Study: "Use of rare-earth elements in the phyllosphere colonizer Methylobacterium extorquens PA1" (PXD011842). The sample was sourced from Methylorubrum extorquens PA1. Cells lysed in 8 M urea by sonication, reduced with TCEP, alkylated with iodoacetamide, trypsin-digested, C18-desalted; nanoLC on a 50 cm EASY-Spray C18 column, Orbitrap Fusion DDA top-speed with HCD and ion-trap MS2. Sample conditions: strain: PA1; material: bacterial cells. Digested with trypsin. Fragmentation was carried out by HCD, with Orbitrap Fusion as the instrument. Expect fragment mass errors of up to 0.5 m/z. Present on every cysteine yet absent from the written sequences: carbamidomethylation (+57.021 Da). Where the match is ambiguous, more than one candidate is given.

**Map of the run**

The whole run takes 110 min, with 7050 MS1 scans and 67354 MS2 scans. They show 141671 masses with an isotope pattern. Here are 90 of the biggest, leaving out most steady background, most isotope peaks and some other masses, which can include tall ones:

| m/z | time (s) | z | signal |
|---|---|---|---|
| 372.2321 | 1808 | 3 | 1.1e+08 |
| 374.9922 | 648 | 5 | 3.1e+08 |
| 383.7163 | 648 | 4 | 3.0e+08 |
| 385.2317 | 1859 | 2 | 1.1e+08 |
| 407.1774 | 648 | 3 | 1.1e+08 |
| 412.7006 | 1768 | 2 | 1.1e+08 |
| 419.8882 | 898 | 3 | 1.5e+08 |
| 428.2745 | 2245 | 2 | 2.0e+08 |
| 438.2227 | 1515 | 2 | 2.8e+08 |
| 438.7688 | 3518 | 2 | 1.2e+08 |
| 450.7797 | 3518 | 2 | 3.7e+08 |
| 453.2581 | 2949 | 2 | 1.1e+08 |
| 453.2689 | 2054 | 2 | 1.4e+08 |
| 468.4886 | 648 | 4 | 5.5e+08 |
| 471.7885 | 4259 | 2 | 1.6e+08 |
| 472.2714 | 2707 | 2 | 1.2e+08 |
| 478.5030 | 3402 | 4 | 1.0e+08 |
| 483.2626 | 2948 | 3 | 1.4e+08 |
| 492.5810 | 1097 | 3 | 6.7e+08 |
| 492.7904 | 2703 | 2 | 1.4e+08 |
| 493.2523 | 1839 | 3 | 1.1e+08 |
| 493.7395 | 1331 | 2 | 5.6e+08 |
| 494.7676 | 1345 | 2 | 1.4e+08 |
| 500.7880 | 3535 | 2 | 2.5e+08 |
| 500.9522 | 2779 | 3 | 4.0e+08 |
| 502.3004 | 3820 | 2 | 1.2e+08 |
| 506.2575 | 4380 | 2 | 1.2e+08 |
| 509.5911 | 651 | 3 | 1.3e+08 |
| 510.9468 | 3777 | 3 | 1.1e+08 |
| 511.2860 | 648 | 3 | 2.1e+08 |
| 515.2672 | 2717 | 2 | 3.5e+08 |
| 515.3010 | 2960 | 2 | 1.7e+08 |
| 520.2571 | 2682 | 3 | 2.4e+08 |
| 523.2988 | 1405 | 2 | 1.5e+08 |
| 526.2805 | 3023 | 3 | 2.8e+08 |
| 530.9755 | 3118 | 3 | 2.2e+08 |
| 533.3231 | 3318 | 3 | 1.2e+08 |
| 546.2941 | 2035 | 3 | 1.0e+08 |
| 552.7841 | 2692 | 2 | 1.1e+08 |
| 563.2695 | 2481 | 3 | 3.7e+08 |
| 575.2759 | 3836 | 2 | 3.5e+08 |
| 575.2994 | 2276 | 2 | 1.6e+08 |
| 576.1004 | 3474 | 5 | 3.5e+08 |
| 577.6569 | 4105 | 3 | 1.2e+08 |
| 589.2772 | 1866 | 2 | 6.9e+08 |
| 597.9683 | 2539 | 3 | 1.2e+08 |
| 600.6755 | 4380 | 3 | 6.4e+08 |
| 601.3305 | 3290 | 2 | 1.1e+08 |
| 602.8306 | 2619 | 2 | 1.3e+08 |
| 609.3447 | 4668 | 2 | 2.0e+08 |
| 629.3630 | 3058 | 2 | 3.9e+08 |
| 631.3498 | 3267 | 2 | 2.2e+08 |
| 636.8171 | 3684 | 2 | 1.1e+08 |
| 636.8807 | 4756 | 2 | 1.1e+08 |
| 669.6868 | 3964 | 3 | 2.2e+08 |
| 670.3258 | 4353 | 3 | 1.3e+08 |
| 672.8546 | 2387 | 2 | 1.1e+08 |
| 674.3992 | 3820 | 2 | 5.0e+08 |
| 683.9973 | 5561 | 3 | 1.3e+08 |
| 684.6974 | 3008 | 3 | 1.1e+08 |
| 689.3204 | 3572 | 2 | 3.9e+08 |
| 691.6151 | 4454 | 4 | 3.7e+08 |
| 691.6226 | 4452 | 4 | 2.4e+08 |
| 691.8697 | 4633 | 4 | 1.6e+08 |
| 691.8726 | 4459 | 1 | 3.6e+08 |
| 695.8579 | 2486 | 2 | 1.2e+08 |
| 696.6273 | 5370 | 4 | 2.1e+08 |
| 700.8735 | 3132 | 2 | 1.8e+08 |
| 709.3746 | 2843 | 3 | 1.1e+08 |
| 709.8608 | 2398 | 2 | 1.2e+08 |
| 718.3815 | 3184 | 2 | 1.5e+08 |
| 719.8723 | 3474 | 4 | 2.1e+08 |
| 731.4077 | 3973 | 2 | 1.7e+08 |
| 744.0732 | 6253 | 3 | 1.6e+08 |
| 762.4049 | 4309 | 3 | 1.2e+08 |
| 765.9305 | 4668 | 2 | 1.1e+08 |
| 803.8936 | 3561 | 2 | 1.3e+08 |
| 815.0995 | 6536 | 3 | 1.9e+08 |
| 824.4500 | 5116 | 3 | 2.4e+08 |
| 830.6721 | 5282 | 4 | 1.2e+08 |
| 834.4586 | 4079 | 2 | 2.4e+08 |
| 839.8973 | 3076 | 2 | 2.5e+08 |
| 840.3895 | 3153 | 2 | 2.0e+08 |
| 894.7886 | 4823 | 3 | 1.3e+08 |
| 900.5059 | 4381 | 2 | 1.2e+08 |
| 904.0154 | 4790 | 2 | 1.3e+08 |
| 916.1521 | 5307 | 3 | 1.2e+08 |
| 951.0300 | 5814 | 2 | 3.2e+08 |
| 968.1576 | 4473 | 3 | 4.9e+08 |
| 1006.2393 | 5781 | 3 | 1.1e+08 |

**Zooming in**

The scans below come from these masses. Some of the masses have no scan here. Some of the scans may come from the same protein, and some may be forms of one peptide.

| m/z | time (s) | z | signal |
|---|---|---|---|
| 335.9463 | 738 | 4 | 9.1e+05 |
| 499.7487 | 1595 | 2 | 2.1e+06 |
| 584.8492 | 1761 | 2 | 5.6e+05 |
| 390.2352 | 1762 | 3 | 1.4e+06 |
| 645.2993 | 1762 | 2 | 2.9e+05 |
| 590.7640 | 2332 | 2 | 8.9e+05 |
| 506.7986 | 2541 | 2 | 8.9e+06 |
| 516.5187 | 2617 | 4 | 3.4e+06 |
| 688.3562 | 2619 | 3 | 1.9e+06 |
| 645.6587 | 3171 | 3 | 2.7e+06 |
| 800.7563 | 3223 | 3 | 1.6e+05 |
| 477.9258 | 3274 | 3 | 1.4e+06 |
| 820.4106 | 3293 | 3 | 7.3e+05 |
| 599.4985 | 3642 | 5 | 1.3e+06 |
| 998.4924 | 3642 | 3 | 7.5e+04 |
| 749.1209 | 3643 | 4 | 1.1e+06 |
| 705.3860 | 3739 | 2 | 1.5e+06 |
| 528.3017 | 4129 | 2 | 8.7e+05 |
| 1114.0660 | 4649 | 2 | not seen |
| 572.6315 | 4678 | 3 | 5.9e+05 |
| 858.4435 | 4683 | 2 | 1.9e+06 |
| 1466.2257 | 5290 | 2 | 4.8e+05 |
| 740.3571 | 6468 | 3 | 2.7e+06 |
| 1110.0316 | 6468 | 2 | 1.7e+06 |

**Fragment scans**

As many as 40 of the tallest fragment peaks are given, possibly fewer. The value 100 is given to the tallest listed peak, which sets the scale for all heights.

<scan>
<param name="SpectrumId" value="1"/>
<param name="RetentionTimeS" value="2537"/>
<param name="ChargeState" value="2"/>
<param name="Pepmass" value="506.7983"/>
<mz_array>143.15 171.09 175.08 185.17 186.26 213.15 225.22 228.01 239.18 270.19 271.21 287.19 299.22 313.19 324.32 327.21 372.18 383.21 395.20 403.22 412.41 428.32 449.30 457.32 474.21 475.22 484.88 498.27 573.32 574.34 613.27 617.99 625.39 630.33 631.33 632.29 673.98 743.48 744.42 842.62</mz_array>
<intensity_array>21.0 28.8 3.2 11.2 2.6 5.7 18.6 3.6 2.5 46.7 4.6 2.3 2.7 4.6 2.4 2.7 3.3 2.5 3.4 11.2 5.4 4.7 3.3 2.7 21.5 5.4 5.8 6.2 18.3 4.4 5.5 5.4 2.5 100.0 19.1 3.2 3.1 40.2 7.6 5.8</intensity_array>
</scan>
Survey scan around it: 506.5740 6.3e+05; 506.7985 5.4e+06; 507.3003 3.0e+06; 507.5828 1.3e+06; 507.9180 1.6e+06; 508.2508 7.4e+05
Assignments: {"y1 +R": 175.08, "y3 +NN": 403.22, "y4 +A": 474.21, "y5 +V": 573.32, "y5^2": 287.19, "y6 +G": 630.33, "y7 +L": 743.48, "y7^2": 372.18, "y8 +V": 842.62, "b2 +GL": 171.09, "b3 +V": 270.19, "b4 +L": 383.21, "y4-NH3": 457.32, "y6-NH3": 613.27, "a2": 143.15, "y4+i": 475.22, "y5+i": 574.34, "y6+i": 631.33, "y7+i": 744.42}
Putative peptide: GLVLGVANNR (0.99)

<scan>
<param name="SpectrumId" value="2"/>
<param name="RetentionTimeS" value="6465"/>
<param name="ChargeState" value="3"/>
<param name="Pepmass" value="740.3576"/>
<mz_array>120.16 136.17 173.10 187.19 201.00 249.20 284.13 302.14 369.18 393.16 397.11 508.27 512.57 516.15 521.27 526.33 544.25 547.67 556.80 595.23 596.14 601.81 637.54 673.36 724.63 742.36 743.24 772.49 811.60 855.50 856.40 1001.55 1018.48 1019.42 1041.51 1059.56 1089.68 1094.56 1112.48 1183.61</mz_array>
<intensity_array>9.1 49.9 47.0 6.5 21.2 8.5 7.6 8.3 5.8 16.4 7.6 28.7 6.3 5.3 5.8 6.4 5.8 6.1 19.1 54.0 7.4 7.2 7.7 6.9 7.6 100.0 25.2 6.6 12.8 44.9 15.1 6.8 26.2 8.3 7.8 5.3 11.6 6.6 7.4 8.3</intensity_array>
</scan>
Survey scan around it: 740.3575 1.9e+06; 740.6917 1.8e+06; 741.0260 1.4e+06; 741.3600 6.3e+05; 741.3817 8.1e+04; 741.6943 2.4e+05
Assignments: {"y3 +MSR": 393.16, "y4 +D": 508.27, "y5 +S": 595.23, "y6 +F": 742.36, "y7 +L": 855.50, "y8 +Y": 1018.48, "y9 +A": 1089.68, "y13^2": 724.63, "b2 +TV": 201.00, "b3 +T": 302.14, "b5 +IE": 544.25, "b6 +E": 673.36, "b7 +V": 772.49, "b3-H2O": 284.13, "b5-H2O": 526.33, "b10-H2O": 1041.51, "b10-H2O^2": 521.27, "b11-H2O": 1112.48, "b11-H2O^2": 556.80, "b12-H2O": 1183.61, "a2": 173.10, "F immonium": 120.16, "Y immonium": 136.17, "y5+i": 596.14, "y6+i": 743.24, "y8+i": 1019.42}
Putative peptide: TVTIEEVGETAAYLFSDMSR (0.99)

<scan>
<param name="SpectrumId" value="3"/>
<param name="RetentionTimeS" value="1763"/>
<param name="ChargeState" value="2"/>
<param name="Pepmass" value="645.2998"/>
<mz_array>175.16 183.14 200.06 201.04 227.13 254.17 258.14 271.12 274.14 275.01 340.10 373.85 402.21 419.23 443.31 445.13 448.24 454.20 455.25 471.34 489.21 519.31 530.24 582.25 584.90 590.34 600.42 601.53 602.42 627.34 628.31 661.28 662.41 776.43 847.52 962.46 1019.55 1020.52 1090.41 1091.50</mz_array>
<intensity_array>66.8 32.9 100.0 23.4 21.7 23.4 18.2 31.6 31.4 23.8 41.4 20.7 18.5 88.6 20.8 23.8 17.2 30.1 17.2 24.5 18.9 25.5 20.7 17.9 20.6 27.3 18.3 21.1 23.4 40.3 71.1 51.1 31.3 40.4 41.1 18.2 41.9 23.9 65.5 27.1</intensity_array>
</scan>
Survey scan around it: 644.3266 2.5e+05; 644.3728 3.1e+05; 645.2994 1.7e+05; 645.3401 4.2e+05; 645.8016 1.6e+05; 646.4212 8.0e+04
Assignments: {"y1 +R": 175.16, "y4 +AMA": 448.24, "y5 +A": 519.31, "y6 +A": 590.34, "y7 +A": 661.28, "y8 +D": 776.43, "y9 +A": 847.52, "y10 +D": 962.46, "y11 +G": 1019.55, "y12 +A": 1090.41, "b2 +AQ": 200.06, "b3 +A": 271.12, "b5 +GD": 443.31, "b2-NH3": 183.14, "b3-NH3": 254.17, "y11+i": 1020.52, "y12+i": 1091.50}
Putative peptide: AQAGDADAAAAMAR (0.99)

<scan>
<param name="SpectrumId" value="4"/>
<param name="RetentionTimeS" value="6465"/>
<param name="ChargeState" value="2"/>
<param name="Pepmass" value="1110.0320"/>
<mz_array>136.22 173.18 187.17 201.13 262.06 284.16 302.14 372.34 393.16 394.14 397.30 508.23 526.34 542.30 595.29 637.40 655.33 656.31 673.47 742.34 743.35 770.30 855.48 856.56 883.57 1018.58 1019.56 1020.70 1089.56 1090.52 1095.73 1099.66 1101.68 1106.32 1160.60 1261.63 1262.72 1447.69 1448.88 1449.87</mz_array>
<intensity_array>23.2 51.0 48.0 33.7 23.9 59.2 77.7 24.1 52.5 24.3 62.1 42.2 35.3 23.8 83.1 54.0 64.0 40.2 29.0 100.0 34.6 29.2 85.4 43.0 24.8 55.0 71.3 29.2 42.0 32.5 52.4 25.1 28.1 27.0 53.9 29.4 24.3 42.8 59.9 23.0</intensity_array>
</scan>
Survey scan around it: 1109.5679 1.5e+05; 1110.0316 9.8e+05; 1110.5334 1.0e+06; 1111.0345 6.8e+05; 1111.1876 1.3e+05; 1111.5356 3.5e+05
Same neutral mass as scan 2, in a different charge state and at about the same time. The peaks in common include that scan's b6, y3, y4, y5, y6, y7, y8 and y9.
Assignments: {"y2 +SR": 262.06, "y3 +M": 393.16, "y4 +D": 508.23, "y5 +S": 595.29, "y6 +F": 742.34, "y7 +L": 855.48, "y8 +Y": 1018.58, "y9 +A": 1089.56, "y10 +A": 1160.60, "y11 +T": 1261.63, "y13 +GE": 1447.69, "b2 +TV": 201.13, "b3 +T": 302.14, "b6 +IEE": 673.47, "b3-H2O": 284.16, "b4-H2O": 397.30, "b5-H2O": 526.34, "b6-H2O": 655.33, "a2": 173.18, "Y immonium": 136.22, "y6+i": 743.35, "y7+i": 856.56, "y9+i": 1090.52, "y11+i": 1262.72}
Putative peptide: TVTIEEVGETAAYLFSDMSR (0.99)

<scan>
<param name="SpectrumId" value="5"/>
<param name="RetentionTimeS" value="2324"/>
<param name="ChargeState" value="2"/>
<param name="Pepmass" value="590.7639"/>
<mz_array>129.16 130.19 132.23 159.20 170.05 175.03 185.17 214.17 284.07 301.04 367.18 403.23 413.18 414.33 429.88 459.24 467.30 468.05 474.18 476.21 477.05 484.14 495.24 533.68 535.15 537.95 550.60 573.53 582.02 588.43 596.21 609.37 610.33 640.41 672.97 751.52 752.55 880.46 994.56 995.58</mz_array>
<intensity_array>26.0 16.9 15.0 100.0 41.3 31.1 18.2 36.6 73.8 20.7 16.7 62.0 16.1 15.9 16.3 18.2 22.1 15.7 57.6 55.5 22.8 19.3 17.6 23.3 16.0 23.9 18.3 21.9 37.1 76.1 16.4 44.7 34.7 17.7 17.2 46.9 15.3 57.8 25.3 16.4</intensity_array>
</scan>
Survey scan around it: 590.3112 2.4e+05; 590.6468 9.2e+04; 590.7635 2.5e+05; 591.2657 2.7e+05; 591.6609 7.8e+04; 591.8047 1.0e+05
Assignments: {"y1 +R": 175.03, "y3 +PM": 403.23, "y4 +A": 474.18, "y5 +N": 588.43, "y6 +Y": 751.52, "y7 +E": 880.46, "y8 +N": 994.56, "b2 +WN": 301.04, "b2-NH3": 284.07, "b3-NH3": 413.18, "prec-H2O^2": 582.02, "y6+i": 752.55, "y8+i": 995.58}
Putative peptide: WNEYNAPMR (0.99)

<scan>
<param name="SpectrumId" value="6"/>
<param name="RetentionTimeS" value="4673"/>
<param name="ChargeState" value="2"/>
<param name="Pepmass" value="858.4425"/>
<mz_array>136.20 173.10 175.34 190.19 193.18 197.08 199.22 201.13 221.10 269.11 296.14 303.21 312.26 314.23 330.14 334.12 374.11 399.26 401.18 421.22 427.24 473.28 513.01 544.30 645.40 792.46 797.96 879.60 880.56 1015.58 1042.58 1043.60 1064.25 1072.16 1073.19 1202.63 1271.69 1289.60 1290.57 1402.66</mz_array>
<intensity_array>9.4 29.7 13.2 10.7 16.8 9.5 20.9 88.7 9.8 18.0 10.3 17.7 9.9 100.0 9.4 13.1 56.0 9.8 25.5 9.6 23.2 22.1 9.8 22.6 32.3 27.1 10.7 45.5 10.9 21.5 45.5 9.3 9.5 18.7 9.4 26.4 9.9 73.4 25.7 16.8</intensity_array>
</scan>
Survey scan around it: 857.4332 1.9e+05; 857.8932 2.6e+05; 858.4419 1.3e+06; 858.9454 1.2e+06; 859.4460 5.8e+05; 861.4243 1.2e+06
Assignments: {"y1 +R": 175.34, "y2 +Q": 303.21, "y3 +A": 374.11, "y4 +V": 473.28, "y5 +A": 544.30, "y6 +T": 645.40, "y7 +F": 792.46, "y8 +S": 879.60, "y9 +Y": 1042.58, "y10 +C": 1202.63, "y11 +S": 1289.60, "y12 +I": 1402.66, "b2 +SL": 201.13, "b3 +L": 314.23, "b4 +I": 427.24, "y9-H2O^2": 513.01, "y11-H2O": 1271.69, "b3-H2O": 296.14, "a2": 173.10, "a4": 399.26, "Y immonium": 136.20, "y8+i": 880.56, "y9+i": 1043.60, "y11+i": 1290.57}
Putative peptide: SLLISCYSFTAVAQR (0.99)

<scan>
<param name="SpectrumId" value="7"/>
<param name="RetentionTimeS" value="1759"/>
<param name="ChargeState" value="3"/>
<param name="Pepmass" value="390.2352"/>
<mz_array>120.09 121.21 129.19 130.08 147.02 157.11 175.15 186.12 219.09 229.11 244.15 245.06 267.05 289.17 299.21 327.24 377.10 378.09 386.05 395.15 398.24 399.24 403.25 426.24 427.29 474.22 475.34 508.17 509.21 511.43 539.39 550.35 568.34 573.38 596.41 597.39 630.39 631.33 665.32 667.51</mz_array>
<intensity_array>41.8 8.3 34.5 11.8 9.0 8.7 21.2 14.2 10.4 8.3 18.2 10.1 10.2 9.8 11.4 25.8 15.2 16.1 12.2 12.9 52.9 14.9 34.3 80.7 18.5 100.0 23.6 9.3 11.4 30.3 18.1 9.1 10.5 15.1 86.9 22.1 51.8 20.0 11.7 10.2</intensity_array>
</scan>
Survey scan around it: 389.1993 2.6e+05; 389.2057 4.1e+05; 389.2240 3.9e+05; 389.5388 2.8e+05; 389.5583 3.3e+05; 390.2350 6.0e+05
Relative to scan 1, the neutral mass is about 156.10 Da heavier. Shared peaks include that scan's y1, y3, y4, y5 and y6. Moved by the same mass: scan 1's b2 to 327.24 (b3 here), b3 to 426.24 (b4 here), b4 to 539.39 (b5 here).
Assignments: {"y1 +R": 175.15, "y2 +N": 289.17, "y3 +N": 403.25, "y4 +A": 474.22, "y5 +V": 573.38, "y6 +G": 630.39, "b3 +RGL": 327.24, "b4 +V": 426.24, "b5 +L": 539.39, "b6 +G": 596.41, "y1-H2O": 157.11, "a1": 129.19, "a2": 186.12, "b4+i": 427.29, "y4+i": 475.34, "b6+i": 597.39, "y6+i": 631.33}
Putative peptide: RGLVLGVANNR (0.99)

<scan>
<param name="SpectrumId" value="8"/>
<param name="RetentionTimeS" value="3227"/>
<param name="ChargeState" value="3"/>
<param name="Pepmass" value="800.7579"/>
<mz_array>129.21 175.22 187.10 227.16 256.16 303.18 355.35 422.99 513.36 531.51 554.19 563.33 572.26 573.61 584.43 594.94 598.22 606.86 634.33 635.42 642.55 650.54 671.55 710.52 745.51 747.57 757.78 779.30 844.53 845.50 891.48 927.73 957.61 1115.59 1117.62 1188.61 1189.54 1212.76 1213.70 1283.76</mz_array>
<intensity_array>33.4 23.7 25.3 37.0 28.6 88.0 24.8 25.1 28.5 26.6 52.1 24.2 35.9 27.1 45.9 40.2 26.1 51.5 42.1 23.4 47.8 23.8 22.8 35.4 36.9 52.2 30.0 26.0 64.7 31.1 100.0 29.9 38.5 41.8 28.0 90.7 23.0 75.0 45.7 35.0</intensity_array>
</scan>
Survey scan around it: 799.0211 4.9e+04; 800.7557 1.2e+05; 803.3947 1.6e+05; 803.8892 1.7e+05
Assignments: {"y1 +R": 175.22, "y2 +K": 303.18, "y4 +ID": 531.51, "y6 +VD": 745.51, "y7 +V": 844.53, "y8 +I": 957.61, "y10 +GT": 1115.59, "y11 +P": 1212.76, "y11^2": 606.86, "y12 +A": 1283.76, "y12^2": 642.55, "b4": 513.36, "b5 +A": 584.43, "b6 +Y": 747.57, "b8 +SG": 891.48, "b10 +PE": 1117.62, "b11 +A": 1188.61, "b11^2": 594.94, "b15^2": 779.30, "b12-H2O^2": 634.33, "a1": 129.21, "y11-H2O^2 or y11-NH3^2": 598.22, "y7+i": 845.50, "b11+i": 1189.54, "y11+i": 1213.70}
Putative peptide: RQEVAYSGPEAPGTIVVDIDKR (0.99)

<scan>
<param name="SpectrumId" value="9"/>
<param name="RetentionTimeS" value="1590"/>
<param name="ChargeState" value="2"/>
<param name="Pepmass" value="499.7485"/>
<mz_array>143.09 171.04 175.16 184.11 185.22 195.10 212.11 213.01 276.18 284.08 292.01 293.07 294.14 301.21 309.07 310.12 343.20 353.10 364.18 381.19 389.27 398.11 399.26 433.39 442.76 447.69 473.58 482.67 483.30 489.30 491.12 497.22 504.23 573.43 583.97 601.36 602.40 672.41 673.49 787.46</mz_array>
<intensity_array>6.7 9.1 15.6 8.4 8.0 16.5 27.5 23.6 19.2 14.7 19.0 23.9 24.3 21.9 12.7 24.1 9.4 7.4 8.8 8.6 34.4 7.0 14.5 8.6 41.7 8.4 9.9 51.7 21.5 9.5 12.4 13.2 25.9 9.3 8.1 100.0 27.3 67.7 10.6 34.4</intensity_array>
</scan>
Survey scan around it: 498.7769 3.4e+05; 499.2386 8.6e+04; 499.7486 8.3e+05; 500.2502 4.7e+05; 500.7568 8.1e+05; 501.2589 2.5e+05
Assignments: {"y1 +R": 175.16, "y2 +T": 276.18, "y3 +I": 389.27, "y4 +D": 504.23, "y5 +P": 601.36, "y5^2": 301.21, "y6 +A": 672.41, "y7 +D": 787.46, "y8^2 +P": 442.76, "b2 +NP": 212.11, "b4 +DA": 398.11, "b2-NH3": 195.10, "b3-H2O": 309.07, "b3-NH3": 310.12, "b4-NH3": 381.19, "a2": 184.11, "y5+i": 602.40, "y6+i": 673.49}
Putative peptide: NPDAPDITR (0.99)

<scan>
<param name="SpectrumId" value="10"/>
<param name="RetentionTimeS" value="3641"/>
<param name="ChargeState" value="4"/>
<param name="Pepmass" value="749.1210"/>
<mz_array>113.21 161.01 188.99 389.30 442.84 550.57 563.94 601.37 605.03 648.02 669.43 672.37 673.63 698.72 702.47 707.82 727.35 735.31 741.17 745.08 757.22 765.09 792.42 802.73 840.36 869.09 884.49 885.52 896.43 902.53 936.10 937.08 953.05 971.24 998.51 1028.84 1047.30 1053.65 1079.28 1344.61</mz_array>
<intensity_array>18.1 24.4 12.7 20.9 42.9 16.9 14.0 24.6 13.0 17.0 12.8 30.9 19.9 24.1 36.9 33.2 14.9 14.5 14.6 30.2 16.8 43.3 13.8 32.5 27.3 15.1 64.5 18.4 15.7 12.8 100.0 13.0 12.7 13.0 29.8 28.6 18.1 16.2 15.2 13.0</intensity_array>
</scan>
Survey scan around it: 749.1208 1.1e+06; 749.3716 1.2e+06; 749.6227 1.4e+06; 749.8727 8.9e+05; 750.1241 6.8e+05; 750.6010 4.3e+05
Against scan 9, this peptide measures about 1994.97 Da heavier. Shared peaks include scan 9's y3, y5, y6 and y8^2.
Assignments: {"y3 +ITR": 389.30, "y5 +PD": 601.37, "y6 +A": 672.37, "y8 +PD": 884.49, "y8^2": 442.84, "y9 +N": 998.51, "y10^2 +K": 563.94, "y13^2 +VGM": 707.82, "y14^2 +V": 757.22, "y16^3 +YH": 605.03, "y18^2 +AG": 971.24, "y18^3": 648.02, "y19^2 +D": 1028.84, "y21^3 +HV": 765.09, "y22^3 +L": 802.73, "y25^3 +GEI": 902.53, "b2 +GM": 188.99, "b7": 702.47, "b10 +HVD": 1053.65, "b13 +AGY": 1344.61, "b17^2": 869.09, "b16^2 or y23^3": 840.36, "y8+i": 885.52}
Putative peptide: GMTGEILHVDAGYHVVGMKNPDAPDITR (0.99)

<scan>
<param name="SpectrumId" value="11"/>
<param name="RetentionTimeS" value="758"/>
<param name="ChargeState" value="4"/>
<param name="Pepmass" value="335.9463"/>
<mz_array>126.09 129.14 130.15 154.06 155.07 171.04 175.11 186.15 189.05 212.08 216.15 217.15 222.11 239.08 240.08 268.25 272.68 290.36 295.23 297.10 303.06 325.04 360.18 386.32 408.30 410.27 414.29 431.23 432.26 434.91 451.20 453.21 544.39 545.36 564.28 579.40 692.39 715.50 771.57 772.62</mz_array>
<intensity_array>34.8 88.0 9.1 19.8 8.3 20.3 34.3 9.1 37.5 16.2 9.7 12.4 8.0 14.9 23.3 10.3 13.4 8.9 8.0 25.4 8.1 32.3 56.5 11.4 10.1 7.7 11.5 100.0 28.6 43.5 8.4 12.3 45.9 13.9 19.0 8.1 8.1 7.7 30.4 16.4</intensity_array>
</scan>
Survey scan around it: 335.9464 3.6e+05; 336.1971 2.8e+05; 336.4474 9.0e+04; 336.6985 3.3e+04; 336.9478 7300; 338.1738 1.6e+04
Assignments: {"y1 +R": 175.11, "y2 +K": 303.06, "y3 +G": 360.18, "y4 +A": 431.23, "y4^2": 216.15, "y5 +L": 544.39, "y5^2": 272.68, "y7^3 +GL": 239.08, "y8 +G": 771.57, "y8^2": 386.32, "y9^2 +P": 434.91, "y9^3": 290.36, "b2 +SE": 217.15, "y4-NH3": 414.29, "a2": 189.05, "y4+i": 432.26, "y5+i": 545.36, "y8+i": 772.62}
Putative peptide: SEQKPGGLLAGKR (0.99)

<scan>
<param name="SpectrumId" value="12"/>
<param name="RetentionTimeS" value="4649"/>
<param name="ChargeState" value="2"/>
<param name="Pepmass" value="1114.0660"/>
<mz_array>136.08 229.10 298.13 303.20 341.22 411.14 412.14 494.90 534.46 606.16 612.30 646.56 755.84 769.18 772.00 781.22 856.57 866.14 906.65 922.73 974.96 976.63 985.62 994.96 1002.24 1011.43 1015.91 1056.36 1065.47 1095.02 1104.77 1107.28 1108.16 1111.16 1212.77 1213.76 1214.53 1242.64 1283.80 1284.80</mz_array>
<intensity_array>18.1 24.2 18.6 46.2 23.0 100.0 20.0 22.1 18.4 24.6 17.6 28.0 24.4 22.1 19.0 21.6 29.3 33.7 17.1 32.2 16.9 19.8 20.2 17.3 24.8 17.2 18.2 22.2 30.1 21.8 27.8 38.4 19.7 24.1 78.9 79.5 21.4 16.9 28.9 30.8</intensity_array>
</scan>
Against scan 8, the neutral mass is about 173.13 Da lighter. The peaks in common include scan 8's y2, y11 and y12. Moved by the same mass: scan 8's b5 to 411.14 (b4 here).
Assignments: {"y2 +KR": 303.20, "y5 +DID": 646.56, "y11": 1212.77, "y12 +A": 1283.80, "y14^2 +PE": 755.84, "b4": 411.14, "a13": 1242.64, "Y immonium": 136.08, "b4+i": 412.14}
Putative peptide: (-17.03)-QEVAYSGPEAPGTIVVDIDKR (0.90)

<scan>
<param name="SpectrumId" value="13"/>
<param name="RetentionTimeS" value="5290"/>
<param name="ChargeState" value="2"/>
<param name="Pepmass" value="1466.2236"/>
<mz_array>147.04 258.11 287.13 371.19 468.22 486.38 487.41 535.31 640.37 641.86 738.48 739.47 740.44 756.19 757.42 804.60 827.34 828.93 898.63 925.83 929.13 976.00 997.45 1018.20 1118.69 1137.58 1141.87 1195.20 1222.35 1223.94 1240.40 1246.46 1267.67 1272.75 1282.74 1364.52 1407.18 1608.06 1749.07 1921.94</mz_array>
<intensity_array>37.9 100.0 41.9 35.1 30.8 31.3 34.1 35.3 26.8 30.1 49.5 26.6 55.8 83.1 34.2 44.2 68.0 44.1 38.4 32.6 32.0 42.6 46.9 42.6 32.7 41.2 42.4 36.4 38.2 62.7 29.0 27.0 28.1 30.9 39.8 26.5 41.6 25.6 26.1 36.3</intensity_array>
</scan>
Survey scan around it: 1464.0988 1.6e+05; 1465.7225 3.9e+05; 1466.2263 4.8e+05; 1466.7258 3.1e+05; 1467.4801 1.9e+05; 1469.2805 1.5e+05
Assignments: no assignments
Putative peptide: no reliable match

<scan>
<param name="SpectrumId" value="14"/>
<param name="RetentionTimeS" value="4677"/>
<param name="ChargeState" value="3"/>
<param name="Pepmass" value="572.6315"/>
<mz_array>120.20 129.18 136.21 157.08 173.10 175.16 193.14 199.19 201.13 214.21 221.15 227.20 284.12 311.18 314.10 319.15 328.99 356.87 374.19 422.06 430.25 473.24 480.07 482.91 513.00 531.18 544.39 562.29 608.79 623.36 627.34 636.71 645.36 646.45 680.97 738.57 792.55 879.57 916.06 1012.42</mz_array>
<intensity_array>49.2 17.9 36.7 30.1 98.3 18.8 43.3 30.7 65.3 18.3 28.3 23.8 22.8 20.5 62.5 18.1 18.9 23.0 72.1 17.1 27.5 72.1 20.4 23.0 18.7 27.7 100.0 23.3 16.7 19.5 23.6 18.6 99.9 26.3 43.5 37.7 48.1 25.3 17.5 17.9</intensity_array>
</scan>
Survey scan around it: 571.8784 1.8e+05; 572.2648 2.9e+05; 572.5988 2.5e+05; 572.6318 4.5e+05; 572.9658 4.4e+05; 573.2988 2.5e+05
The same neutral mass as scan 6, in a different charge state and at about the same time. Recurring here: that scan's b3, y1, y3, y4, y5, y6, y7 and y8.
Assignments: {"y1 +R": 175.16, "y3 +AQ": 374.19, "y4 +V": 473.24, "y5 +A": 544.39, "y6 +T": 645.36, "y7 +F": 792.55, "y8 +S": 879.57, "b2 +SL": 201.13, "b3 +L": 314.10, "b4^2 +I": 214.21, "y1-H2O": 157.08, "y6-H2O": 627.34, "y9-H2O^2": 513.00, "a2": 173.10, "F immonium": 120.20, "Y immonium": 136.21, "y6+i": 646.45}
Putative peptide: SLLISCYSFTAVAQR (0.99)

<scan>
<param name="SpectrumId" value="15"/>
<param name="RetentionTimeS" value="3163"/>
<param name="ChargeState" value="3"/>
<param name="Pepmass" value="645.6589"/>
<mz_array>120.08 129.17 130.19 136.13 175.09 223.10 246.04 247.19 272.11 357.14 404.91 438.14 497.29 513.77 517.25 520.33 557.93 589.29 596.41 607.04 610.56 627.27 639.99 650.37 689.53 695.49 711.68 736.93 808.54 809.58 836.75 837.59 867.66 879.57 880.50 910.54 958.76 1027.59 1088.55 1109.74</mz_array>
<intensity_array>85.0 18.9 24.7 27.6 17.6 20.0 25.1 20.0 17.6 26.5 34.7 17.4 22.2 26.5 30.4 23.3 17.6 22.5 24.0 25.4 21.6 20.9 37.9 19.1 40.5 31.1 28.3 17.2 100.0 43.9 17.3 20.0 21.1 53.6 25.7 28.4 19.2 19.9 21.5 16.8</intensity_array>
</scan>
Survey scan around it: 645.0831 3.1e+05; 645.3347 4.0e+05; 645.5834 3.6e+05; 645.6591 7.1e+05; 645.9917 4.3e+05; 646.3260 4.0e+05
Assignments: {"y5": 517.25, "b8": 695.49, "b9^2 +L": 404.91, "b10 +A": 879.57, "b11^2 +F": 513.77, "y1-H2O": 129.17, "y1-NH3": 130.19, "y7 or b9": 808.54, "prec-H2O^3": 639.99, "F immonium": 120.08, "Y immonium": 136.13, "b10+i": 880.50}
Putative peptide: SAAAHGAELAFTYQGEALK (0.90)

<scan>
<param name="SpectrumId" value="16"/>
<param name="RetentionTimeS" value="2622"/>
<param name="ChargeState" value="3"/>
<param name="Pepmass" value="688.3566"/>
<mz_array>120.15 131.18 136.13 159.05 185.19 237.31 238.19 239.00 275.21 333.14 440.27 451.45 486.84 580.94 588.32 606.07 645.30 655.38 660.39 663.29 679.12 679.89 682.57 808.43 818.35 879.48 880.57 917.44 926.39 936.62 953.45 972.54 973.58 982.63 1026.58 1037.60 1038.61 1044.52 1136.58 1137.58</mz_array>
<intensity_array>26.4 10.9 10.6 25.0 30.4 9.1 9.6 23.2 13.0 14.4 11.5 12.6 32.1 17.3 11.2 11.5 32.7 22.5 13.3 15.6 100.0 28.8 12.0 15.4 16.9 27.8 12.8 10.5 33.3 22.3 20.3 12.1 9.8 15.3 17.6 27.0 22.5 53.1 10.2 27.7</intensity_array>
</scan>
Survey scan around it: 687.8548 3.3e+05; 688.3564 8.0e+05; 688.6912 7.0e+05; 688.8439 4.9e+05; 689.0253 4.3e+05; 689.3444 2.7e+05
Assignments: {"y2 +KK": 275.21, "y5 +EAL": 588.32, "y6 +G": 645.30, "y8 +YQ": 936.62, "y9 +T": 1037.60, "y17^2": 917.44, "y18^2 +A": 953.45, "b2 +SA": 159.05, "b9": 808.43, "b10 +A": 879.48, "b10^2": 440.27, "b11 +F": 1026.58, "a2": 131.18, "prec-H2O^3": 682.57, "F immonium": 120.15, "Y immonium": 136.13, "b10+i": 880.57, "y9+i": 1038.61}
Putative peptide: SAAAHGAELAFTYQGEALKK (0.90)

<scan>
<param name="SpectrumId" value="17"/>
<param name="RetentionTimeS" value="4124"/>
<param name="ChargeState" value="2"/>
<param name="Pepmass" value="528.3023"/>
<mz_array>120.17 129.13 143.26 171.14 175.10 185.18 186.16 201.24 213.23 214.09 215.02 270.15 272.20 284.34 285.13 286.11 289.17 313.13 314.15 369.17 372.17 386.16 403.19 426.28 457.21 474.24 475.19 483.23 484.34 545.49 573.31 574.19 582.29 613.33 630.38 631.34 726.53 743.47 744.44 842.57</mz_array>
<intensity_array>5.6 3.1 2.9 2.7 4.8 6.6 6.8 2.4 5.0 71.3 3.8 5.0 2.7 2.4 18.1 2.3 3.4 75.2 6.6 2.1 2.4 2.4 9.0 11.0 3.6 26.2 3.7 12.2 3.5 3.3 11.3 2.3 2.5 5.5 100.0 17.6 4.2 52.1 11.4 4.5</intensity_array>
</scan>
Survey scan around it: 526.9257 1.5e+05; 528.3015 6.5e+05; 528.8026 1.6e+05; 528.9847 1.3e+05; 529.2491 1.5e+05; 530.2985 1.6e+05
Against scan 1, the neutral mass is about 43.01 Da heavier. Recurring here: that scan's y1, y3, y4, y5, y6, y7, y7^2 and y8. Moved by the same mass: that scan's b2 to 214.09, b3 to 313.13, b4 to 426.28.
Assignments: {"y1 +R": 175.10, "y2 +N": 289.17, "y3 +N": 403.19, "y4 +A": 474.24, "y5 +V": 573.31, "y6 +G": 630.38, "y7 +L": 743.47, "y7^2": 372.17, "y8 +V": 842.57, "b2 +(+43.01)-GL": 214.09, "b3 +V": 313.13, "b4 +L": 426.28, "b5 +G": 483.23, "b6 +V": 582.29, "y2-NH3": 272.20, "y3-NH3": 386.16, "y4-NH3": 457.21, "y6-NH3": 613.33, "a2": 186.16, "a3": 285.13, "y4+i": 475.19, "b5+i": 484.34, "y5+i": 574.19, "y6+i": 631.34, "y7+i": 744.44}
Putative peptide: (+43.01)-GLVLGVANNR (0.90)

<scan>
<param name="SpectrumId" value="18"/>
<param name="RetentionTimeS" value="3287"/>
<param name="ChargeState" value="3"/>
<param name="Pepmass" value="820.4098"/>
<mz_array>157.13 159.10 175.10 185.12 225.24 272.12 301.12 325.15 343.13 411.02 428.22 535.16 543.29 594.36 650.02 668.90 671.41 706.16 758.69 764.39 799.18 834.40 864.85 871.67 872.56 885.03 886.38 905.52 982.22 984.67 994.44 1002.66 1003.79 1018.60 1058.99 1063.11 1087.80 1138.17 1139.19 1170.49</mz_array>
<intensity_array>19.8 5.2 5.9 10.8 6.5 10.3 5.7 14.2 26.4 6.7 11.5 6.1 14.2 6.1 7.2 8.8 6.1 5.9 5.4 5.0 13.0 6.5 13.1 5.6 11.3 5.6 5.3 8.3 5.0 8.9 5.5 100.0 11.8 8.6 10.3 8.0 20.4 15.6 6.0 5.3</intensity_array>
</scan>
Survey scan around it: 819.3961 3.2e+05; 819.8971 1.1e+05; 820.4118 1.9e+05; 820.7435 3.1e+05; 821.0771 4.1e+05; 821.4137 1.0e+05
Assignments: {"y1 +R": 175.10, "y5": 543.29, "y5^2": 272.12, "y6 +Q": 671.41, "y7 +Y": 834.40, "y8 +A": 905.52, "y9 +I": 1018.60, "y15^2": 872.56, "y17^2 +PY": 1002.66, "y18^2 +L": 1058.99, "y19^2 +G": 1087.80, "y20^2 +T": 1138.17, "b2 +AI": 185.12, "b4 +TG": 343.13, "b4-H2O": 325.15, "a2 or y1-H2O": 157.13, "y4-H2O or a5": 428.22, "y17^3 or y12-H2O^2": 668.90}
Putative peptide: AITGLPYCTQHAQIAYQPAAER (0.99)

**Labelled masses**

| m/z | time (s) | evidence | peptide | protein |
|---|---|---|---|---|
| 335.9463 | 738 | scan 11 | SEQKPGGLLAGKR | Enoyl-[acyl-carrier-protein] reductase [NADH] (B7KQ42) |
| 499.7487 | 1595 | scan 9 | NPDAPDITR | Enoyl-[acyl-carrier-protein] reductase [NADH] (B7KQ42) |
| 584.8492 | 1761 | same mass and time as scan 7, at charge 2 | RGLVLGVANNR | Enoyl-[acyl-carrier-protein] reductase [NADH] (B7KQ42) |
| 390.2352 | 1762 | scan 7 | RGLVLGVANNR | Enoyl-[acyl-carrier-protein] reductase [NADH] (B7KQ42) |
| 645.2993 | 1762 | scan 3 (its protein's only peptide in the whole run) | AQAGDADAAAAMAR | ROK family protein (B7L2F5) (rests on one peptide) |
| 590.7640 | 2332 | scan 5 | WNEYNAPMR | Enoyl-[acyl-carrier-protein] reductase [NADH] (B7KQ42) |
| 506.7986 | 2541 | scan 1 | GLVLGVANNR | Enoyl-[acyl-carrier-protein] reductase [NADH] (B7KQ42) |
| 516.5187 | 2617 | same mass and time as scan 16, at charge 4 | SAAAHGAELAFTYQGEALKK | Enoyl-[acyl-carrier-protein] reductase [NADH] (B7KQ42) |
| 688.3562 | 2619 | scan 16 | SAAAHGAELAFTYQGEALKK | Enoyl-[acyl-carrier-protein] reductase [NADH] (B7KQ42) |
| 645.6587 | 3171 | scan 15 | SAAAHGAELAFTYQGEALK | Enoyl-[acyl-carrier-protein] reductase [NADH] (B7KQ42) |
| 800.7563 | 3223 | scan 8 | RQEVAYSGPEAPGTIVVDIDKR | L,D-TPase catalytic domain-containing protein (A0A1S1P8K8) |
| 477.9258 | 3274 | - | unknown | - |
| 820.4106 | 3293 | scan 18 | AITGLPYCTQHAQIAYQPAAER | GcrA cell cycle regulator (A0A1S1P2Y4) |
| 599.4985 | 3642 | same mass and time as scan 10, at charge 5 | GMTGEILHVDAGYHVVGMKNPDAPDITR | Enoyl-[acyl-carrier-protein] reductase [NADH] (B7KQ42) |
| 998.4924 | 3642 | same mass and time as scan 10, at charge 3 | GMTGEILHVDAGYHVVGMKNPDAPDITR | Enoyl-[acyl-carrier-protein] reductase [NADH] (B7KQ42) |
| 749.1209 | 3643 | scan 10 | GMTGEILHVDAGYHVVGMKNPDAPDITR | Enoyl-[acyl-carrier-protein] reductase [NADH] (B7KQ42) |
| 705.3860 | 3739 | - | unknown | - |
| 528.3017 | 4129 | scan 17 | (+43.01)-GLVLGVANNR | Enoyl-[acyl-carrier-protein] reductase [NADH] (B7KQ42) |
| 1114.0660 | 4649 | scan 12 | (-17.03)-QEVAYSGPEAPGTIVVDIDKR | L,D-TPase catalytic domain-containing protein (A0A1S1P8K8) |
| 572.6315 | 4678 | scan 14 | SLLISCYSFTAVAQR | Enoyl-[acyl-carrier-protein] reductase [NADH] (B7KQ42) |
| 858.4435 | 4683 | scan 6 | SLLISCYSFTAVAQR | Enoyl-[acyl-carrier-protein] reductase [NADH] (B7KQ42) |
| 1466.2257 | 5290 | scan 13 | unknown | - |
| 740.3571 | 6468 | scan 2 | TVTIEEVGETAAYLFSDMSR | Enoyl-[acyl-carrier-protein] reductase [NADH] (B7KQ42) |
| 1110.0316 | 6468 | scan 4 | TVTIEEVGETAAYLFSDMSR | Enoyl-[acyl-carrier-protein] reductase [NADH] (B7KQ42) |

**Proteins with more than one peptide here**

- Scans 1, 2, 4, 5, 6, 7, 9, 10, 11, 14, 15, 16 and 17: 10 peptides of Enoyl-[acyl-carrier-protein] reductase [NADH] (Mchl_4661, B7KQ42, Methylorubrum extorquens). These scans cover residues 2-24, 33-52, 122-136, 215-223 and 225-272 of its 275 residues.
- Scans 8 and 12: 2 peptides of L,D-TPase catalytic domain-containing protein (BK022_05115, A0A1S1P8K8, Methylorubrum extorquens). These scans cover residues 73-94 of its 225 residues.